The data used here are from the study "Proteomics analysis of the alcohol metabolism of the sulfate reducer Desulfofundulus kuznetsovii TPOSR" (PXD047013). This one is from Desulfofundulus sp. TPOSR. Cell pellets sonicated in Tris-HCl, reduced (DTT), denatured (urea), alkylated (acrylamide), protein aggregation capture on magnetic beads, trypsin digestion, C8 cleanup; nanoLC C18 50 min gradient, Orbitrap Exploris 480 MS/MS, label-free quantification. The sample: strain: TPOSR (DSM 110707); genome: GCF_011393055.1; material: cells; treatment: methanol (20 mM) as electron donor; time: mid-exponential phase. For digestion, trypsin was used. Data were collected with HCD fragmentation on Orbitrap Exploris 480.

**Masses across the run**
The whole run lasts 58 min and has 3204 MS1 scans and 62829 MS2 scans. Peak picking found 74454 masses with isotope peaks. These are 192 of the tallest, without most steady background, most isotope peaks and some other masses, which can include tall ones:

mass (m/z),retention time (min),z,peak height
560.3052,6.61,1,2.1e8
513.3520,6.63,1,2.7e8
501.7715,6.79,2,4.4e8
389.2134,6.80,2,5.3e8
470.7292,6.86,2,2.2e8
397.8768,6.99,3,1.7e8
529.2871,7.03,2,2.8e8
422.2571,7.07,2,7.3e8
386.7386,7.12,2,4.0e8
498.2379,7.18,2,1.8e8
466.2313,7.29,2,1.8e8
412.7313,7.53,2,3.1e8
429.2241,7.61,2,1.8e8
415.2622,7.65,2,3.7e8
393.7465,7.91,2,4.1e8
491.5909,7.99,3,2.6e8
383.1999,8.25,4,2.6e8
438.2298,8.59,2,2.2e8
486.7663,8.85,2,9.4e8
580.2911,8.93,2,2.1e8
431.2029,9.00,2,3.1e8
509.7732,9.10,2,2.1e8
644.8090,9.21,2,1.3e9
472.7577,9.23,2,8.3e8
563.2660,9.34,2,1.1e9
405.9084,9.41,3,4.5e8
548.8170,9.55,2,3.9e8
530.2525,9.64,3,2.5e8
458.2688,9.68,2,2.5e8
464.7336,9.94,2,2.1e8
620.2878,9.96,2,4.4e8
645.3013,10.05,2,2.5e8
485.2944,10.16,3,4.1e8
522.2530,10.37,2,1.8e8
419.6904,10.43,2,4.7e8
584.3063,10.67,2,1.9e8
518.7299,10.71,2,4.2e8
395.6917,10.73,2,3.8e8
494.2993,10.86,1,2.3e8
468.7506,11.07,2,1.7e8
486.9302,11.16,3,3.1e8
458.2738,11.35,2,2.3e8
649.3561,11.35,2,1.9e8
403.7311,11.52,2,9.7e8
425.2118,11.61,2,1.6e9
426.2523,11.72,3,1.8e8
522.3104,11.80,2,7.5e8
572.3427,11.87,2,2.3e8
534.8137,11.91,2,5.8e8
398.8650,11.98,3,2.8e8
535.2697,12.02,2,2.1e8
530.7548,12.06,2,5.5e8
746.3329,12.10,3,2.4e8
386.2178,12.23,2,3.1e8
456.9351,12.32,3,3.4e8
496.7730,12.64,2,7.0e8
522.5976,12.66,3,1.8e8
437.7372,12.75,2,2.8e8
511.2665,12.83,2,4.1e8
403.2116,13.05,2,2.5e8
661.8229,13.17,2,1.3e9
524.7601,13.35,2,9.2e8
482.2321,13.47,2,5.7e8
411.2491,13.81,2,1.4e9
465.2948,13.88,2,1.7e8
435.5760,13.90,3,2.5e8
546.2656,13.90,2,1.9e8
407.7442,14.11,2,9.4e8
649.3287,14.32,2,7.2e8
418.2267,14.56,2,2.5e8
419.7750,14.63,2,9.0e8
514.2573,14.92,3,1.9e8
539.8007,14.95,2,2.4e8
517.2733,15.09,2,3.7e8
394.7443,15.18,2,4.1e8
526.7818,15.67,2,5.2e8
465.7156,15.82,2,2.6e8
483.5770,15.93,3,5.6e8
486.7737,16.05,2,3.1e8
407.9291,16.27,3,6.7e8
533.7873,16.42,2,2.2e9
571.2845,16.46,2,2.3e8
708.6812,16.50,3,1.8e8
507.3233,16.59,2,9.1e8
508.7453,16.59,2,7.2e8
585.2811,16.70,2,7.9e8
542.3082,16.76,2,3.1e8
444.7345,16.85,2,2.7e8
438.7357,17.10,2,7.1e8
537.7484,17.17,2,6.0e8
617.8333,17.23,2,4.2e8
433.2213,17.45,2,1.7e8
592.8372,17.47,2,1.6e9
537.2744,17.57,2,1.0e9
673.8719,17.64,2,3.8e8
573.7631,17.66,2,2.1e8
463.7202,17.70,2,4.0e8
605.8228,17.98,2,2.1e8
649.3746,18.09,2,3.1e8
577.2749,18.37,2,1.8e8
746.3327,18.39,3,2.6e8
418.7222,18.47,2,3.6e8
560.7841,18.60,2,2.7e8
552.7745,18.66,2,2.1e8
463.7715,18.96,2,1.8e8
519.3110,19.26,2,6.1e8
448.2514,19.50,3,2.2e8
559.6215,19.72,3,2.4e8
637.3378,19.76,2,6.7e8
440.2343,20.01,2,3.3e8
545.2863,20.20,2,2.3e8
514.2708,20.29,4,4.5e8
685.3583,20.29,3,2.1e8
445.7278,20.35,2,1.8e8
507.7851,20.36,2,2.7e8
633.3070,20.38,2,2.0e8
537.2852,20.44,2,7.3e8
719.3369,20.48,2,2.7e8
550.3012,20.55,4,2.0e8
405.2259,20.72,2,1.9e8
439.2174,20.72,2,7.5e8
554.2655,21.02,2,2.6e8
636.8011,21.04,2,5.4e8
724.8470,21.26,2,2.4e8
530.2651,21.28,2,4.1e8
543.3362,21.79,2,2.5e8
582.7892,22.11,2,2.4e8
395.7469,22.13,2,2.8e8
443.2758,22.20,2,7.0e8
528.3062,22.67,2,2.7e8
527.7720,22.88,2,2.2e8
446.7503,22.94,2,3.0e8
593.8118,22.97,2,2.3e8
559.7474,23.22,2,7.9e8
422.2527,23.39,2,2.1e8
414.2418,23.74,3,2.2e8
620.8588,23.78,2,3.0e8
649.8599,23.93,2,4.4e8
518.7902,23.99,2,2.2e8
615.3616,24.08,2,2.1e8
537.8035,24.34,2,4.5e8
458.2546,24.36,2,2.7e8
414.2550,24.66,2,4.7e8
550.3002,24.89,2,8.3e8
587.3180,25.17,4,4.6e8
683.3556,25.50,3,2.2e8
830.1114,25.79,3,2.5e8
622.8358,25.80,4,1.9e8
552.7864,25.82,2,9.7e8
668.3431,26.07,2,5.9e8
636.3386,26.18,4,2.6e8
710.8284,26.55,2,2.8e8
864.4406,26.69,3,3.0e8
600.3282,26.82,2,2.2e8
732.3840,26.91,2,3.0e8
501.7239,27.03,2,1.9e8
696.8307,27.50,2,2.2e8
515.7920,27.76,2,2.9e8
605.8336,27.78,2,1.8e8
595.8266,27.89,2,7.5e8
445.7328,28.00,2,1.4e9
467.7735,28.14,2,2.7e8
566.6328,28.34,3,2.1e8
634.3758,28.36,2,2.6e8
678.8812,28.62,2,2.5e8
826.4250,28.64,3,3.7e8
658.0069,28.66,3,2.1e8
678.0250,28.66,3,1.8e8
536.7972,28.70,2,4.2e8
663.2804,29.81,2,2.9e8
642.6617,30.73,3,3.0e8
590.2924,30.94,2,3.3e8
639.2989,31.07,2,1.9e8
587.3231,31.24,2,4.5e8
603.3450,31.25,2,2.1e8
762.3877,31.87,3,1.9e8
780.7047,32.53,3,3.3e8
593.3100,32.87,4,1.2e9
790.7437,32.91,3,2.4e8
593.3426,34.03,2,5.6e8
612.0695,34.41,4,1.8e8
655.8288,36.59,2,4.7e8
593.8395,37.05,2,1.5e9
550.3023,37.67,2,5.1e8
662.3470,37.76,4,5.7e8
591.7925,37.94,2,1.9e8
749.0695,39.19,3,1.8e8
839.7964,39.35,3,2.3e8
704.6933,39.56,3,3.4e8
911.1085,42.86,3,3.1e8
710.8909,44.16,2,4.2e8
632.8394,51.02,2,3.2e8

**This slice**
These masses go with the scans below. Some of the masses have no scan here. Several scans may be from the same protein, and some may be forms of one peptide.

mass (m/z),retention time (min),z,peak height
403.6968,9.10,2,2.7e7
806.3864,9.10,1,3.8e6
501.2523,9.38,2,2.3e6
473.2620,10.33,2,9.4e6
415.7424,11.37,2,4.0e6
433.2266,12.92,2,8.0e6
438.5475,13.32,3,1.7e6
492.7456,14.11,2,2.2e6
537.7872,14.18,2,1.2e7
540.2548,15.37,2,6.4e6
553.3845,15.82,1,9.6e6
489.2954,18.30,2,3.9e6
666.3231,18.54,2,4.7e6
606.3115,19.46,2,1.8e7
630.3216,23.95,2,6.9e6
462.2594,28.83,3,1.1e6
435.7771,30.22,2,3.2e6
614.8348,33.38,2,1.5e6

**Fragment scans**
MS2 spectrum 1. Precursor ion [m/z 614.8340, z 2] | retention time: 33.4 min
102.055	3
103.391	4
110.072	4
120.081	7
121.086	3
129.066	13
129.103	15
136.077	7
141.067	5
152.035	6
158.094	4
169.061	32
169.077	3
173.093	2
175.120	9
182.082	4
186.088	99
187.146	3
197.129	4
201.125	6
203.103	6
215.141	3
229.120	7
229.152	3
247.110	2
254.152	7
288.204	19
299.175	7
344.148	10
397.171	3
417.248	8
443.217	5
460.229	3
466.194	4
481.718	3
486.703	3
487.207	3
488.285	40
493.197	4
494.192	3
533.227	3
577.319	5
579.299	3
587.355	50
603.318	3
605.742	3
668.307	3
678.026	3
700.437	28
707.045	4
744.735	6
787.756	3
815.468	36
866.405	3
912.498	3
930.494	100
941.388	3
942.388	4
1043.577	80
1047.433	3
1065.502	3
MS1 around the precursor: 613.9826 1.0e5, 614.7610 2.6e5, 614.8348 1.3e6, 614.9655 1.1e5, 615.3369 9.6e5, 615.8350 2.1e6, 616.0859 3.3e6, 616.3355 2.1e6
Proposed sequence: GQIDDLVAEIR - 99%
Peak assignments: [(175.120, "y1"), (288.204, "y2"), (417.248, "y3"), (488.285, "y4"), (587.355, "y5"), (700.437, "y6"), (815.468, "y7"), (930.494, "y8"), (1043.577, "y9"), (186.088, "b2"), (299.175, "b3"), (577.319, "y10-H2O++"), (169.061, "b2-NH3"), (397.171, "b4-NH3"), (158.094, "a2"), (201.125, "int(ID-CO)"), (229.120, "int(ID)"), (344.148, "int(IDD)"), (443.217, "int(DDLV)"), (102.055, "immonium E")]

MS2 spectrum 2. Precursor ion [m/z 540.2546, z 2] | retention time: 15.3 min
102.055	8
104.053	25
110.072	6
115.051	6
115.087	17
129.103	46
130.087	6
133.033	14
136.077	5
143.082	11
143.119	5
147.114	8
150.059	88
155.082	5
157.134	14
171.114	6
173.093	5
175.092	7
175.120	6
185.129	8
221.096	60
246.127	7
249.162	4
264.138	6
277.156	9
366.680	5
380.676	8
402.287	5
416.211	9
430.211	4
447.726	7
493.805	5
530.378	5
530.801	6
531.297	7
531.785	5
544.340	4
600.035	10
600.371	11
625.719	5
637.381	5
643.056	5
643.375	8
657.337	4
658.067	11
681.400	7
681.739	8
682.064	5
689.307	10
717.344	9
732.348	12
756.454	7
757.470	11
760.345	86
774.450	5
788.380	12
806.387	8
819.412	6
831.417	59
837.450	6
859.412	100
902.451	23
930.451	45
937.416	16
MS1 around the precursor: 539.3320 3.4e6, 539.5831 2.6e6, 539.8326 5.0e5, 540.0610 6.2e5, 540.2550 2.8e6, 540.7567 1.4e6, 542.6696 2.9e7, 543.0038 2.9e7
Proposed sequence: AAMDRSGAVAM - 99%
Peak assignments: [(150.059, "y1"), (221.096, "y2"), (806.387, "y8"), (143.082, "b2"), (689.307, "b7"), (760.345, "b8"), (380.676, "b8++"), (859.412, "b9"), (430.211, "b9++"), (930.451, "b10"), (788.380, "y8-H2O"), (115.087, "a2"), (246.127, "a3"), (732.348, "a8"), (831.417, "a9"), (902.451, "a10"), (143.119, "int(AV-CO)"), (171.114, "int(AV)"), (104.053, "immonium M")]

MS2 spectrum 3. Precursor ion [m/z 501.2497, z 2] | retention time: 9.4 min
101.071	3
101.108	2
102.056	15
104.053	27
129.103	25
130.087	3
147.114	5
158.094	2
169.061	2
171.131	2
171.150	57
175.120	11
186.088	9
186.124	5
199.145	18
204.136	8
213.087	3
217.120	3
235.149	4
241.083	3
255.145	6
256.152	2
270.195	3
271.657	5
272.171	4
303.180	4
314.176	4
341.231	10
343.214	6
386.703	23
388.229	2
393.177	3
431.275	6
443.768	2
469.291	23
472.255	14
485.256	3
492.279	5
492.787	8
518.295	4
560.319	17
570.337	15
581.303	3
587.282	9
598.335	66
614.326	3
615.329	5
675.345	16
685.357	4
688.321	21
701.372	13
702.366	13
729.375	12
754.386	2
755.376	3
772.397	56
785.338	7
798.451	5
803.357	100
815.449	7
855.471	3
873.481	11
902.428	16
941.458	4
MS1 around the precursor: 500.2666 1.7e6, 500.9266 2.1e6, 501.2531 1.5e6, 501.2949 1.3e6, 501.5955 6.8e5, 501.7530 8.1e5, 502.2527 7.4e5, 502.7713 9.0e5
Proposed sequence: VVDTDEAPR - 99%
Peak assignments: [(175.120, "y1"), (272.171, "y2"), (343.214, "y3"), (472.255, "y4"), (587.282, "y5"), (688.321, "y6"), (803.357, "y7"), (902.428, "y8"), (199.145, "b2"), (314.176, "b3"), (158.094, "y1-NH3"), (255.145, "y2-NH3"), (785.338, "y7-H2O"), (393.177, "y7-H2O++"), (171.150, "a2"), (102.056, "immonium E")]
Probably co-isolated: KGQGIGSGLGK [z=2] - y1 147.114, b2 186.124, y2 204.136, y6 518.295, b9 798.451, b10 855.471, y10 873.481

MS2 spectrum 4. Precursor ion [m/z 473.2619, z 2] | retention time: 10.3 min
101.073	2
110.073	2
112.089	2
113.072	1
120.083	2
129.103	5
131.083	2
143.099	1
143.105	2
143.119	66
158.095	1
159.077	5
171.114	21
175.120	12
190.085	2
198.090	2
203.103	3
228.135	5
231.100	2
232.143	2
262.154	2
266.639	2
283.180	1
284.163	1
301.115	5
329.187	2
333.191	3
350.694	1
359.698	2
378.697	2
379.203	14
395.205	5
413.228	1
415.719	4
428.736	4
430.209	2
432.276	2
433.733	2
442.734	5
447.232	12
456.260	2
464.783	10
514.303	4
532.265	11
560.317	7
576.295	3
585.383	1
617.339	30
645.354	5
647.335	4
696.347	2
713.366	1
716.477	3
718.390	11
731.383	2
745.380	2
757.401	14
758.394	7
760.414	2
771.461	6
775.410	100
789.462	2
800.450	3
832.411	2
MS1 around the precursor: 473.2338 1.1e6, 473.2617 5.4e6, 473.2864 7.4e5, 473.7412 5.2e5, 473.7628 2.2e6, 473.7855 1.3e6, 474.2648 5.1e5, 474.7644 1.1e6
Proposed sequence: AVGTGLNASR - 99%
Peak assignments: [(175.120, "y1"), (262.154, "y2"), (333.191, "y3"), (447.232, "y4"), (560.317, "y5"), (617.339, "y6"), (718.390, "y7"), (359.698, "y7++"), (775.410, "y8"), (171.114, "b2"), (228.135, "b3"), (329.187, "b4"), (158.095, "y1-NH3"), (430.209, "y4-NH3"), (350.694, "y7-H2O++"), (757.401, "y8-H2O"), (379.203, "y8-H2O++"), (428.736, "y9-H2O++"), (143.119, "a2"), (131.083, "int(GT-CO)"), (159.077, "int(GT)"), (112.089, "immonium R-NH3")]

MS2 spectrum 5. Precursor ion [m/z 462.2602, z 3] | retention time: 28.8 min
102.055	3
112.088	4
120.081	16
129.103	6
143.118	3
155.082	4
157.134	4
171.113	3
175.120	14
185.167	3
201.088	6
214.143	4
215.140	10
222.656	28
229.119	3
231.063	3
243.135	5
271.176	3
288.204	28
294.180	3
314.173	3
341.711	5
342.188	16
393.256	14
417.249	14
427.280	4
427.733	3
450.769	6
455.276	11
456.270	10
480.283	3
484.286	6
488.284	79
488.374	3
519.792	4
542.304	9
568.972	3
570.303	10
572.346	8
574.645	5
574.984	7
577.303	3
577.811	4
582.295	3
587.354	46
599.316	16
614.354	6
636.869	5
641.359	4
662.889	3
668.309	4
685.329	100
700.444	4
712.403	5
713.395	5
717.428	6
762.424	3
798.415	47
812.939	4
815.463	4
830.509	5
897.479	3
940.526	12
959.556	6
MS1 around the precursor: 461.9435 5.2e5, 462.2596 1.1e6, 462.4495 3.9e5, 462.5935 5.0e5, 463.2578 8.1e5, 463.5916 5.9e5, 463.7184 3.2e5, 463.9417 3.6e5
Relative to scan 1, the neutral mass is about 156.11 Da heavier. The peaks in common include that scan's y1, y2, y3, y4, y5, y6 and y7. Shifted by that mass: scan 1's b2 to 342.188 (b3 here), b3 to 455.276 (b4 here).
Proposed sequence: RGQIDDLVAEIR - 99%
Peak assignments: [(175.120, "y1"), (288.204, "y2"), (417.249, "y3"), (488.284, "y4"), (587.354, "y5"), (294.180, "y5++"), (700.444, "y6"), (815.463, "y7"), (342.188, "b3"), (455.276, "b4"), (570.303, "b5"), (685.329, "b6"), (798.415, "b7"), (897.479, "b8"), (271.176, "y2-NH3"), (577.811, "y10-NH3++"), (668.309, "b6-NH3"), (427.280, "a4"), (542.304, "a5"), (143.118, "int(VA-CO)"), (171.113, "int(VA)"), (201.088, "int(AE)"), (215.140, "int(EI-CO)"), (229.119, "int(ID)"), (231.063, "int(DD)"), (243.135, "int(EI)"), (314.173, "int(AEI)"), (102.055, "immonium E"), (112.088, "immonium R-NH3")]

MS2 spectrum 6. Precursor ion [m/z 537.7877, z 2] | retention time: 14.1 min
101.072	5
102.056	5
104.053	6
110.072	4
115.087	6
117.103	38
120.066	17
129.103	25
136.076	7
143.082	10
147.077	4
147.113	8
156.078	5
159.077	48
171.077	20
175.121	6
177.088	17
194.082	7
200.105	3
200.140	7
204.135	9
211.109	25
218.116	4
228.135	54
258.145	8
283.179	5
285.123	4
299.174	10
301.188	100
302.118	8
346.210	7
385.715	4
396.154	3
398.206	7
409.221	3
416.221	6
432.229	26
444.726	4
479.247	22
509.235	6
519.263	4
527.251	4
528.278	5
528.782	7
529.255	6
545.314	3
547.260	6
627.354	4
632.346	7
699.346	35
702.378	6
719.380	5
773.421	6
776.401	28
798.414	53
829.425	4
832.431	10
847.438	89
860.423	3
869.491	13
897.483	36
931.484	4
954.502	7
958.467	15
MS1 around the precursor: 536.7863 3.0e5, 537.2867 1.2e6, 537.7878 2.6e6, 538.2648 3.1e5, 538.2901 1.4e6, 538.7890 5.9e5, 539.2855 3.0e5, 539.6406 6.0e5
Proposed sequence: VQAGSSIMPGK - 99%
Peak assignments: [(147.113, "y1"), (204.135, "y2"), (301.188, "y3"), (432.229, "y4"), (545.314, "y5"), (632.346, "y6"), (719.380, "y7"), (776.401, "y8"), (847.438, "y9"), (228.135, "b2"), (299.174, "b3"), (129.103, "y1-H2O"), (283.179, "y3-H2O"), (829.425, "y9-H2O"), (958.467, "y10-NH3"), (479.247, "y10-H2O++"), (211.109, "b2-NH3"), (200.140, "a2"), (528.782, "prec-H2O++"), (200.105, "int(QA)"), (101.072, "immonium Q"), (104.053, "immonium M")]

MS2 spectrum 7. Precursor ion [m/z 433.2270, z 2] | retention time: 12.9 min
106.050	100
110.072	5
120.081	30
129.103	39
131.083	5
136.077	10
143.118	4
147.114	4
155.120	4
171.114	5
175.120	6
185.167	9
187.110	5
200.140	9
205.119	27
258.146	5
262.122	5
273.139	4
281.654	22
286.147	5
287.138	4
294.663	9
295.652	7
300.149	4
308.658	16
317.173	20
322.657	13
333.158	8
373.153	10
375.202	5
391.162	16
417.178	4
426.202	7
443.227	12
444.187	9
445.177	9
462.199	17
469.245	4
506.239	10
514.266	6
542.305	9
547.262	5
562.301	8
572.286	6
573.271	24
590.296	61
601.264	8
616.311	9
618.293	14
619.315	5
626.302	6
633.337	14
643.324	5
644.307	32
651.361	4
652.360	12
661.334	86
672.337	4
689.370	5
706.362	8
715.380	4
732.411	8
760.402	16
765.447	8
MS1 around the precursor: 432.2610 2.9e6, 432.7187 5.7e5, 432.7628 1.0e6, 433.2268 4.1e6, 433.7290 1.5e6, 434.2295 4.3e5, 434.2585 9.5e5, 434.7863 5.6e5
Proposed sequence: AKENFAVS - 95%
Peak assignments: [(106.050, "y1"), (205.119, "y2"), (200.140, "b2"), (443.227, "b4"), (590.296, "b5"), (295.652, "b5++"), (661.334, "b6"), (760.402, "b7"), (187.110, "y2-H2O"), (258.146, "y3-H2O"), (426.202, "b4-NH3"), (572.286, "b5-H2O"), (573.271, "b5-NH3"), (287.138, "b5-NH3++"), (643.324, "b6-H2O"), (644.307, "b6-NH3"), (322.657, "b6-NH3++"), (562.301, "a5"), (633.337, "a6"), (732.411, "a7"), (143.118, "int(AV-CO)"), (171.114, "int(AV)"), (262.122, "int(NF)"), (333.158, "int(NFA)"), (373.153, "int(ENF-H2O)"), (391.162, "int(ENF)"), (462.199, "int(ENFA)"), (120.081, "immonium F")]

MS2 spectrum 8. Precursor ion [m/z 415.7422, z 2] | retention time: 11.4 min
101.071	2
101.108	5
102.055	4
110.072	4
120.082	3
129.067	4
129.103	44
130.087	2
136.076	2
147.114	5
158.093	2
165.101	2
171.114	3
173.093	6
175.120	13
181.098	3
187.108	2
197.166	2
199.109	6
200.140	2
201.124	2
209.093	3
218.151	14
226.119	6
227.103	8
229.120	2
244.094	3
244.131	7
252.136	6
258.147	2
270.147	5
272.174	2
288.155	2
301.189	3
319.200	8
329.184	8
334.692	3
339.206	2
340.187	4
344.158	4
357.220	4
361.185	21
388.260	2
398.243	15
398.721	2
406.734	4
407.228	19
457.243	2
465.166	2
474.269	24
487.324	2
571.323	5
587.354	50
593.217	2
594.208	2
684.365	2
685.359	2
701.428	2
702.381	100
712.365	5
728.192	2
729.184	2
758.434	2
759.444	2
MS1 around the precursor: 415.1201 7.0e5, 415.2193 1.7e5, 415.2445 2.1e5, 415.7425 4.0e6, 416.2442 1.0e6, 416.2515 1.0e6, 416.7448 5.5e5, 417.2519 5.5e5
Proposed sequence: KDLLGER - 98%
Peak assignments: [(175.120, "y1"), (361.185, "y3"), (474.269, "y4"), (587.354, "y5"), (702.381, "y6"), (244.131, "b2"), (158.093, "y1-NH3"), (344.158, "y3-NH3"), (457.243, "y4-NH3"), (684.365, "y6-H2O"), (685.359, "y6-NH3"), (226.119, "b2-H2O"), (227.103, "b2-NH3"), (339.206, "b3-H2O"), (340.187, "b3-NH3"), (101.108, "a1"), (406.734, "prec-H2O++"), (407.228, "prec-NH3++"), (171.114, "int(LG)"), (201.124, "int(DL-CO)"), (229.120, "int(DL)"), (102.055, "immonium E")]

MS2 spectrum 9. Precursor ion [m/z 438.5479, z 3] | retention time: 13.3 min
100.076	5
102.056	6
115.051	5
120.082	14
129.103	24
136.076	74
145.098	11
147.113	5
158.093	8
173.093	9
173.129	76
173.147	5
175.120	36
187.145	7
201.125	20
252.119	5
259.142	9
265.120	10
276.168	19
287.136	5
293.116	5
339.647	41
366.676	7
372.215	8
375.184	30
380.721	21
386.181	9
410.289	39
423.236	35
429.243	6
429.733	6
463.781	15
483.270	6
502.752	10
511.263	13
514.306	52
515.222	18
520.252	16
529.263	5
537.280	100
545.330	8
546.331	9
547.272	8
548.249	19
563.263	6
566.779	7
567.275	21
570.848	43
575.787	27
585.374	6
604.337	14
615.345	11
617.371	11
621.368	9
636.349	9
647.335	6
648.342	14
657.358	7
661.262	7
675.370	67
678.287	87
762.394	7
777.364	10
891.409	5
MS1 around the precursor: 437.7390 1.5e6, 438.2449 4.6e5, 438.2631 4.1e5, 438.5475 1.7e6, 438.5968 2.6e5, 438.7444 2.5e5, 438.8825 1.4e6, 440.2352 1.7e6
Proposed sequence: YERNDVNFTR - 99%
Peak assignments: [(175.120, "y1"), (276.168, "y2"), (423.236, "y3"), (537.280, "y4"), (636.349, "y5"), (511.263, "y8++"), (575.787, "y9++"), (293.116, "b2"), (563.263, "b4"), (678.287, "b5"), (339.647, "b5++"), (777.364, "b6"), (891.409, "b7"), (158.093, "y1-NH3"), (259.142, "y2-NH3"), (520.252, "y4-NH3"), (502.752, "y8-NH3++"), (566.779, "y9-H2O++"), (567.275, "y9-NH3++"), (661.262, "b5-NH3"), (265.120, "a2"), (386.181, "int(RND)"), (515.222, "int(ERND)"), (102.056, "immonium E"), (120.082, "immonium F"), (136.076, "immonium Y")]

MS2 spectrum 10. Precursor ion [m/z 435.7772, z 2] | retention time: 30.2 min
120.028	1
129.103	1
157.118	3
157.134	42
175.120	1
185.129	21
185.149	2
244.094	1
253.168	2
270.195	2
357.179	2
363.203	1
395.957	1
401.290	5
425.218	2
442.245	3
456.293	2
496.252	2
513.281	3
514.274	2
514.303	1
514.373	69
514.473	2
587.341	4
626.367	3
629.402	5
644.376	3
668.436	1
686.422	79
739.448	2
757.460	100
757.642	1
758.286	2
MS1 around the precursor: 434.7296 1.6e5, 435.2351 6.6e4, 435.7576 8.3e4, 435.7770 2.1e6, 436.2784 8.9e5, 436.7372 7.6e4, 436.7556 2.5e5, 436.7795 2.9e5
Proposed sequence: IAGDLRLL - 99%
Peak assignments: [(401.290, "y3"), (514.373, "y4"), (629.402, "y5"), (686.422, "y6"), (757.460, "y7"), (185.129, "b2"), (357.179, "b4"), (626.367, "b6"), (739.448, "b7"), (157.134, "a2"), (244.094, "int(AGD)"), (270.195, "int(LR)"), (442.245, "int(GDLR)")]

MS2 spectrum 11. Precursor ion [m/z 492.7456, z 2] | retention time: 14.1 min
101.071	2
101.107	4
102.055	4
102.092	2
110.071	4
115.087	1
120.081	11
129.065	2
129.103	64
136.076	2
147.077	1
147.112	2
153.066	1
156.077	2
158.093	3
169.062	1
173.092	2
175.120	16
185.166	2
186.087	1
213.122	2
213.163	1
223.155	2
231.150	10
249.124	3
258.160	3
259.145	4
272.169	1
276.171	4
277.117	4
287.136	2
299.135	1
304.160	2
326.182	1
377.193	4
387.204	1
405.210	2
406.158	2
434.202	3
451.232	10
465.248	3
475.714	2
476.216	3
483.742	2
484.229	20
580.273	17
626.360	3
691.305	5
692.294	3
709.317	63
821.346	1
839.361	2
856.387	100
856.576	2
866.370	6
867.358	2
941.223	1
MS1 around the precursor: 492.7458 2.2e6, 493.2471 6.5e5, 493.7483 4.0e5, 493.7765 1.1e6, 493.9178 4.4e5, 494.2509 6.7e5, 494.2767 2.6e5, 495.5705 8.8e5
Proposed sequence: KFEEFER - 99%
Peak assignments: [(175.120, "y1"), (304.160, "y2"), (451.232, "y3"), (580.273, "y4"), (709.317, "y5"), (856.387, "y6"), (276.171, "b2"), (405.210, "b3"), (158.093, "y1-NH3"), (287.136, "y2-NH3"), (434.202, "y3-NH3"), (691.305, "y5-H2O"), (692.294, "y5-NH3"), (839.361, "y6-NH3"), (258.160, "b2-H2O"), (259.145, "b2-NH3"), (387.204, "b3-H2O"), (101.107, "a1"), (483.742, "prec-H2O++"), (484.229, "prec-NH3++"), (249.124, "int(FE-CO)"), (277.117, "int(FE)"), (102.055, "immonium E"), (120.081, "immonium F")]

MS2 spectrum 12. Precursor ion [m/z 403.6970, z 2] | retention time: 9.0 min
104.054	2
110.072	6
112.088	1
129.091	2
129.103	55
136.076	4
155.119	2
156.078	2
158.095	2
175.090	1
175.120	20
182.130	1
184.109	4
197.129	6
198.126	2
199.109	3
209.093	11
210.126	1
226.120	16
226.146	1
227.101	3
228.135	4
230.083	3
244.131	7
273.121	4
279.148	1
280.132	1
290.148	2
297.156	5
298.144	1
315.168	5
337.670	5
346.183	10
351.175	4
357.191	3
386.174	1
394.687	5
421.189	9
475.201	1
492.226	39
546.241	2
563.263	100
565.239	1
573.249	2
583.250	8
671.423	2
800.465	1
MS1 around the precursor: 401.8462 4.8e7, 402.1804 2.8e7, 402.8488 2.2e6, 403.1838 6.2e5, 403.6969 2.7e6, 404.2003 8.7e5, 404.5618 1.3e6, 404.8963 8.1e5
Proposed sequence: DKAAMDR - 99%
Peak assignments: [(175.120, "y1"), (290.148, "y2"), (421.189, "y3"), (492.226, "y4"), (563.263, "y5"), (346.183, "y6++"), (244.131, "b2"), (315.168, "b3"), (158.095, "y1-NH3"), (273.121, "y2-NH3"), (475.201, "y4-NH3"), (546.241, "y5-NH3"), (337.670, "y6-NH3++"), (226.120, "b2-H2O"), (227.101, "b2-NH3"), (297.156, "b3-H2O"), (298.144, "b3-NH3"), (104.054, "immonium M"), (112.088, "immonium R-NH3")]

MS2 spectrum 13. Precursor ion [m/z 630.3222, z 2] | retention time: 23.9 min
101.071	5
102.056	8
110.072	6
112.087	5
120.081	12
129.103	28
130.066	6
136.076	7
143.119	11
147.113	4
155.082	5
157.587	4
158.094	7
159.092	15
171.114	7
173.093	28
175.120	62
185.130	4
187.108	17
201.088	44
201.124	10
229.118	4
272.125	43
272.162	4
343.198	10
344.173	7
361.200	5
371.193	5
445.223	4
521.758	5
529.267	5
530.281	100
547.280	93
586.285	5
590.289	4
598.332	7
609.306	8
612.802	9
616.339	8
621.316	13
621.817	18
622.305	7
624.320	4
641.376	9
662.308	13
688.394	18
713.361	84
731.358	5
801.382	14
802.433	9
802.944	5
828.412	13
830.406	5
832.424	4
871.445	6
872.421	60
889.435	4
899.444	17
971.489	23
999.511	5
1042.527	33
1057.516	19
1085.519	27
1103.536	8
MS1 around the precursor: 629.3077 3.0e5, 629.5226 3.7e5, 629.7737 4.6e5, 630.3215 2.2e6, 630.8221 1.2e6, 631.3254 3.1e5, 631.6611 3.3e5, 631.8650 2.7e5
Proposed sequence: AEAVARDWWR - 99%
Peak assignments: [(175.120, "y1"), (361.200, "y2"), (547.280, "y3"), (662.308, "y4"), (445.223, "y6++"), (530.281, "y8++"), (201.088, "b2"), (272.125, "b3"), (371.193, "b4"), (598.332, "b6"), (713.361, "b7"), (899.444, "b8"), (1085.519, "b9"), (158.094, "y1-NH3"), (344.173, "y2-NH3"), (529.267, "y3-H2O"), (801.382, "y5-NH3"), (872.421, "y6-NH3"), (971.489, "y7-NH3"), (1042.527, "y8-NH3"), (586.285, "y9-NH3++"), (173.093, "a2"), (343.198, "a4"), (871.445, "a8"), (621.316, "prec-H2O++"), (143.119, "int(AV-CO)"), (171.114, "int(AV)"), (102.056, "immonium E"), (112.087, "immonium R-NH3"), (159.092, "immonium W"), (621.817, "prec-H2O++ M+1")]

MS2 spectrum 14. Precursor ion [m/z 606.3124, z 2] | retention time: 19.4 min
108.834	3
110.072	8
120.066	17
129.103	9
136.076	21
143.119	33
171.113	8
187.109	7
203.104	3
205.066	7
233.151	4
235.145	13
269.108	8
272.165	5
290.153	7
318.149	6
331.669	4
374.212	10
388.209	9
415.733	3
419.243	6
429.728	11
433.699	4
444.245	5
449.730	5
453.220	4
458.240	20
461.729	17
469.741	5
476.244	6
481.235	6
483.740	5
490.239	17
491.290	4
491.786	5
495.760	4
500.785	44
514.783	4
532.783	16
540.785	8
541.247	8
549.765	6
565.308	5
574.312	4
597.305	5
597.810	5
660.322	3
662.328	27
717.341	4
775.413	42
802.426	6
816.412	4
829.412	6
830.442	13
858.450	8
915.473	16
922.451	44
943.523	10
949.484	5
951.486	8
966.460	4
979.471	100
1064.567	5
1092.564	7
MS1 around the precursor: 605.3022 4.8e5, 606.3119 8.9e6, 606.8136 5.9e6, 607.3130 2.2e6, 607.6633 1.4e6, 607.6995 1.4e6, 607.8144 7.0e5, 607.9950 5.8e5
Proposed sequence: YVRQDLM[Oxidation]GIT - 99%
Peak assignments: [(120.066, "y1"), (233.151, "y2"), (949.484, "y8"), (419.243, "b3"), (662.328, "b5"), (331.669, "b5++"), (775.413, "b6"), (388.209, "b6++"), (922.451, "b7"), (461.729, "b7++"), (979.471, "b8"), (490.239, "b8++"), (1092.564, "b9"), (272.165, "y3-H2O"), (858.450, "b7-CH4SO"), (453.220, "b7-NH3++"), (915.473, "b8-CH4SO"), (481.235, "b8-H2O++"), (235.145, "a2"), (1064.567, "a9"), (574.312, "prec-CH4SO++"), (597.305, "prec-H2O++"), (143.119, "int(GI-CO)"), (171.113, "int(GI)"), (205.066, "int(M[Oxidation]G)"), (318.149, "int(LM[Oxidation]G)"), (136.076, "immonium Y"), (597.810, "prec-H2O++ M+1")]

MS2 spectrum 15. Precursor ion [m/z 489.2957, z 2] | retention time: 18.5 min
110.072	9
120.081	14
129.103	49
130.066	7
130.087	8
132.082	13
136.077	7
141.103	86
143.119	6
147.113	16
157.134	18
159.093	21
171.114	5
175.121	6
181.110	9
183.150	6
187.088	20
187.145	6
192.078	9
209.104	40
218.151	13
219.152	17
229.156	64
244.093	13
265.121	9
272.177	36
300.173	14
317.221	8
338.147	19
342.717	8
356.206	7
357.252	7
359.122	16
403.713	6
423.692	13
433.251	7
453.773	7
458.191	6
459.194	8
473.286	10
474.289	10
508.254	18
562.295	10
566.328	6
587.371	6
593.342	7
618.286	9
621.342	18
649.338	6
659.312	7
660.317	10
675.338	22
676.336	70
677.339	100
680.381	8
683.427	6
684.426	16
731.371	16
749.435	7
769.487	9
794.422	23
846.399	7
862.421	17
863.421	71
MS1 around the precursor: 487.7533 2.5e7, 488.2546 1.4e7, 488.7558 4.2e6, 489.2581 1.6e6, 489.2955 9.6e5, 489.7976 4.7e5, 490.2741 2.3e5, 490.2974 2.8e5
Proposed sequence: AHELGIKPL - 99%
Peak assignments: [(229.156, "y2"), (357.252, "y3"), (769.487, "y7"), (453.773, "y8++"), (209.104, "b2"), (338.147, "b3"), (508.254, "b5"), (621.342, "b6"), (749.435, "b7"), (181.110, "a2"), (593.342, "a6"), (110.072, "immonium H")]

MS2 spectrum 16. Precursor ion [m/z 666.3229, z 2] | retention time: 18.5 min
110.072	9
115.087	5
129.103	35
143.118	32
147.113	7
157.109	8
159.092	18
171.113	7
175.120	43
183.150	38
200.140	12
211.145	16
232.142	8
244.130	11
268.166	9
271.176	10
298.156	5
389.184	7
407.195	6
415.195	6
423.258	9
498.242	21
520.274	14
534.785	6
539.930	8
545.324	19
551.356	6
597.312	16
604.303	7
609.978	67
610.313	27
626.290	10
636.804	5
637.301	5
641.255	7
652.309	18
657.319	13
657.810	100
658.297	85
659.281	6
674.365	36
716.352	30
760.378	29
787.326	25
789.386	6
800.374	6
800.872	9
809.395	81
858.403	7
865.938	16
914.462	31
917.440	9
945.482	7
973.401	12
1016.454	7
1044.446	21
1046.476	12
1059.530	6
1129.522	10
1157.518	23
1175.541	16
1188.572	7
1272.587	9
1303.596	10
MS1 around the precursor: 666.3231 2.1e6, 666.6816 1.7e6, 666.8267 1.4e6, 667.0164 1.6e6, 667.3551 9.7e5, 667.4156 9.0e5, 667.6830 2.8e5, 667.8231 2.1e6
Proposed sequence: REEQDEWALR - 99%
Peak assignments: [(175.120, "y1"), (545.324, "y4"), (674.365, "y5"), (789.386, "y6"), (917.440, "y7"), (1046.476, "y8"), (1175.541, "y9"), (415.195, "b3"), (787.326, "b6"), (973.401, "b7"), (1044.446, "b8"), (1157.518, "b9"), (157.109, "y1-H2O"), (271.176, "y2-NH3"), (641.255, "b5-NH3"), (1016.454, "a8"), (657.319, "prec-H2O++"), (657.810, "prec-NH3++"), (159.092, "immonium W")]

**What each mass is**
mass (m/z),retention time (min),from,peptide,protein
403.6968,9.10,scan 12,DKAAMDR,Adenylylsulfate reductase subunit A (A0A1M6L506)
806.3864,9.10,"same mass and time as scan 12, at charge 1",DKAAMDR,Adenylylsulfate reductase subunit A (A0A1M6L506)
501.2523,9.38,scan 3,VVDTDEAPR,acetyl-CoA C-acetyltransferase (A0A1M6MGJ4)
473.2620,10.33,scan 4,AVGTGLNASR,Aspartate ammonia-lyase (A0A1M6ENG9)
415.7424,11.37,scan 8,KDLLGER,Aspartate ammonia-lyase (A0A1M6ENG9)
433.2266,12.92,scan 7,AKENFAVS,Aspartate ammonia-lyase (A0A1M6ENG9)
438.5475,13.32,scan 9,YERNDVNFTR,uvrB
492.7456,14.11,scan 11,KFEEFER,uvrB
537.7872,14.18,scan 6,VQAGSSIMPGK,Aspartate ammonia-lyase (A0A1M6ENG9)
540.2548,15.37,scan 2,AAMDRSGAVAM,Adenylylsulfate reductase subunit A (A0A1M6L506)
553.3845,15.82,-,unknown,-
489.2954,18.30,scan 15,AHELGIKPL,acetyl-CoA C-acetyltransferase (A0A1M6MGJ4)
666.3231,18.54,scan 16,REEQDEWALR,acetyl-CoA C-acetyltransferase (A0A1M6MGJ4)
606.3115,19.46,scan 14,YVRQDLM[Oxidation]GIT,Adenylylsulfate reductase subunit A (A0A1M6L506)
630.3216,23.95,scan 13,AEAVARDWWR,Aspartate ammonia-lyase (A0A1M6ENG9)
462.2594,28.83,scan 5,RGQIDDLVAEIR,uvrB
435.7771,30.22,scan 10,IAGDLRLL,Aspartate ammonia-lyase (A0A1M6ENG9)
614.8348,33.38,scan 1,GQIDDLVAEIR,uvrB

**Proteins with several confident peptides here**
- Scans 1, 5, 9 and 11: 4 peptides of UvrABC system protein B (uvrB, A0A1M6C369, Desulfofundulus thermosubterraneus). These scans cover residues 184-193, 381-387 and 431-442 of its 680 residues.
- Scans 2, 12 and 14: 3 peptides of Adenylylsulfate reductase subunit A (SAMN02745219_03058, A0A1M6L506, Desulfofundulus thermosubterraneus). These scans cover residues 44-56 and 80-89 of its 627 residues.
- Scans 3, 15 and 16: 3 peptides of acetyl-CoA C-acetyltransferase (SAMN02745219_03432, A0A1M6MGJ4, Desulfofundulus thermosubterraneus). These scans cover residues 171-180, 212-220 and 264-272 of its 284 residues.
- Scans 4, 6, 7, 8, 10 and 13: 6 peptides of Aspartate ammonia-lyase (SAMN02745219_01262, A0A1M6ENG9, Desulfofundulus thermosubterraneus). These scans cover residues 18-24, 39-46, 214-223, 240-249, 300-307 and 323-333 of its 490 residues.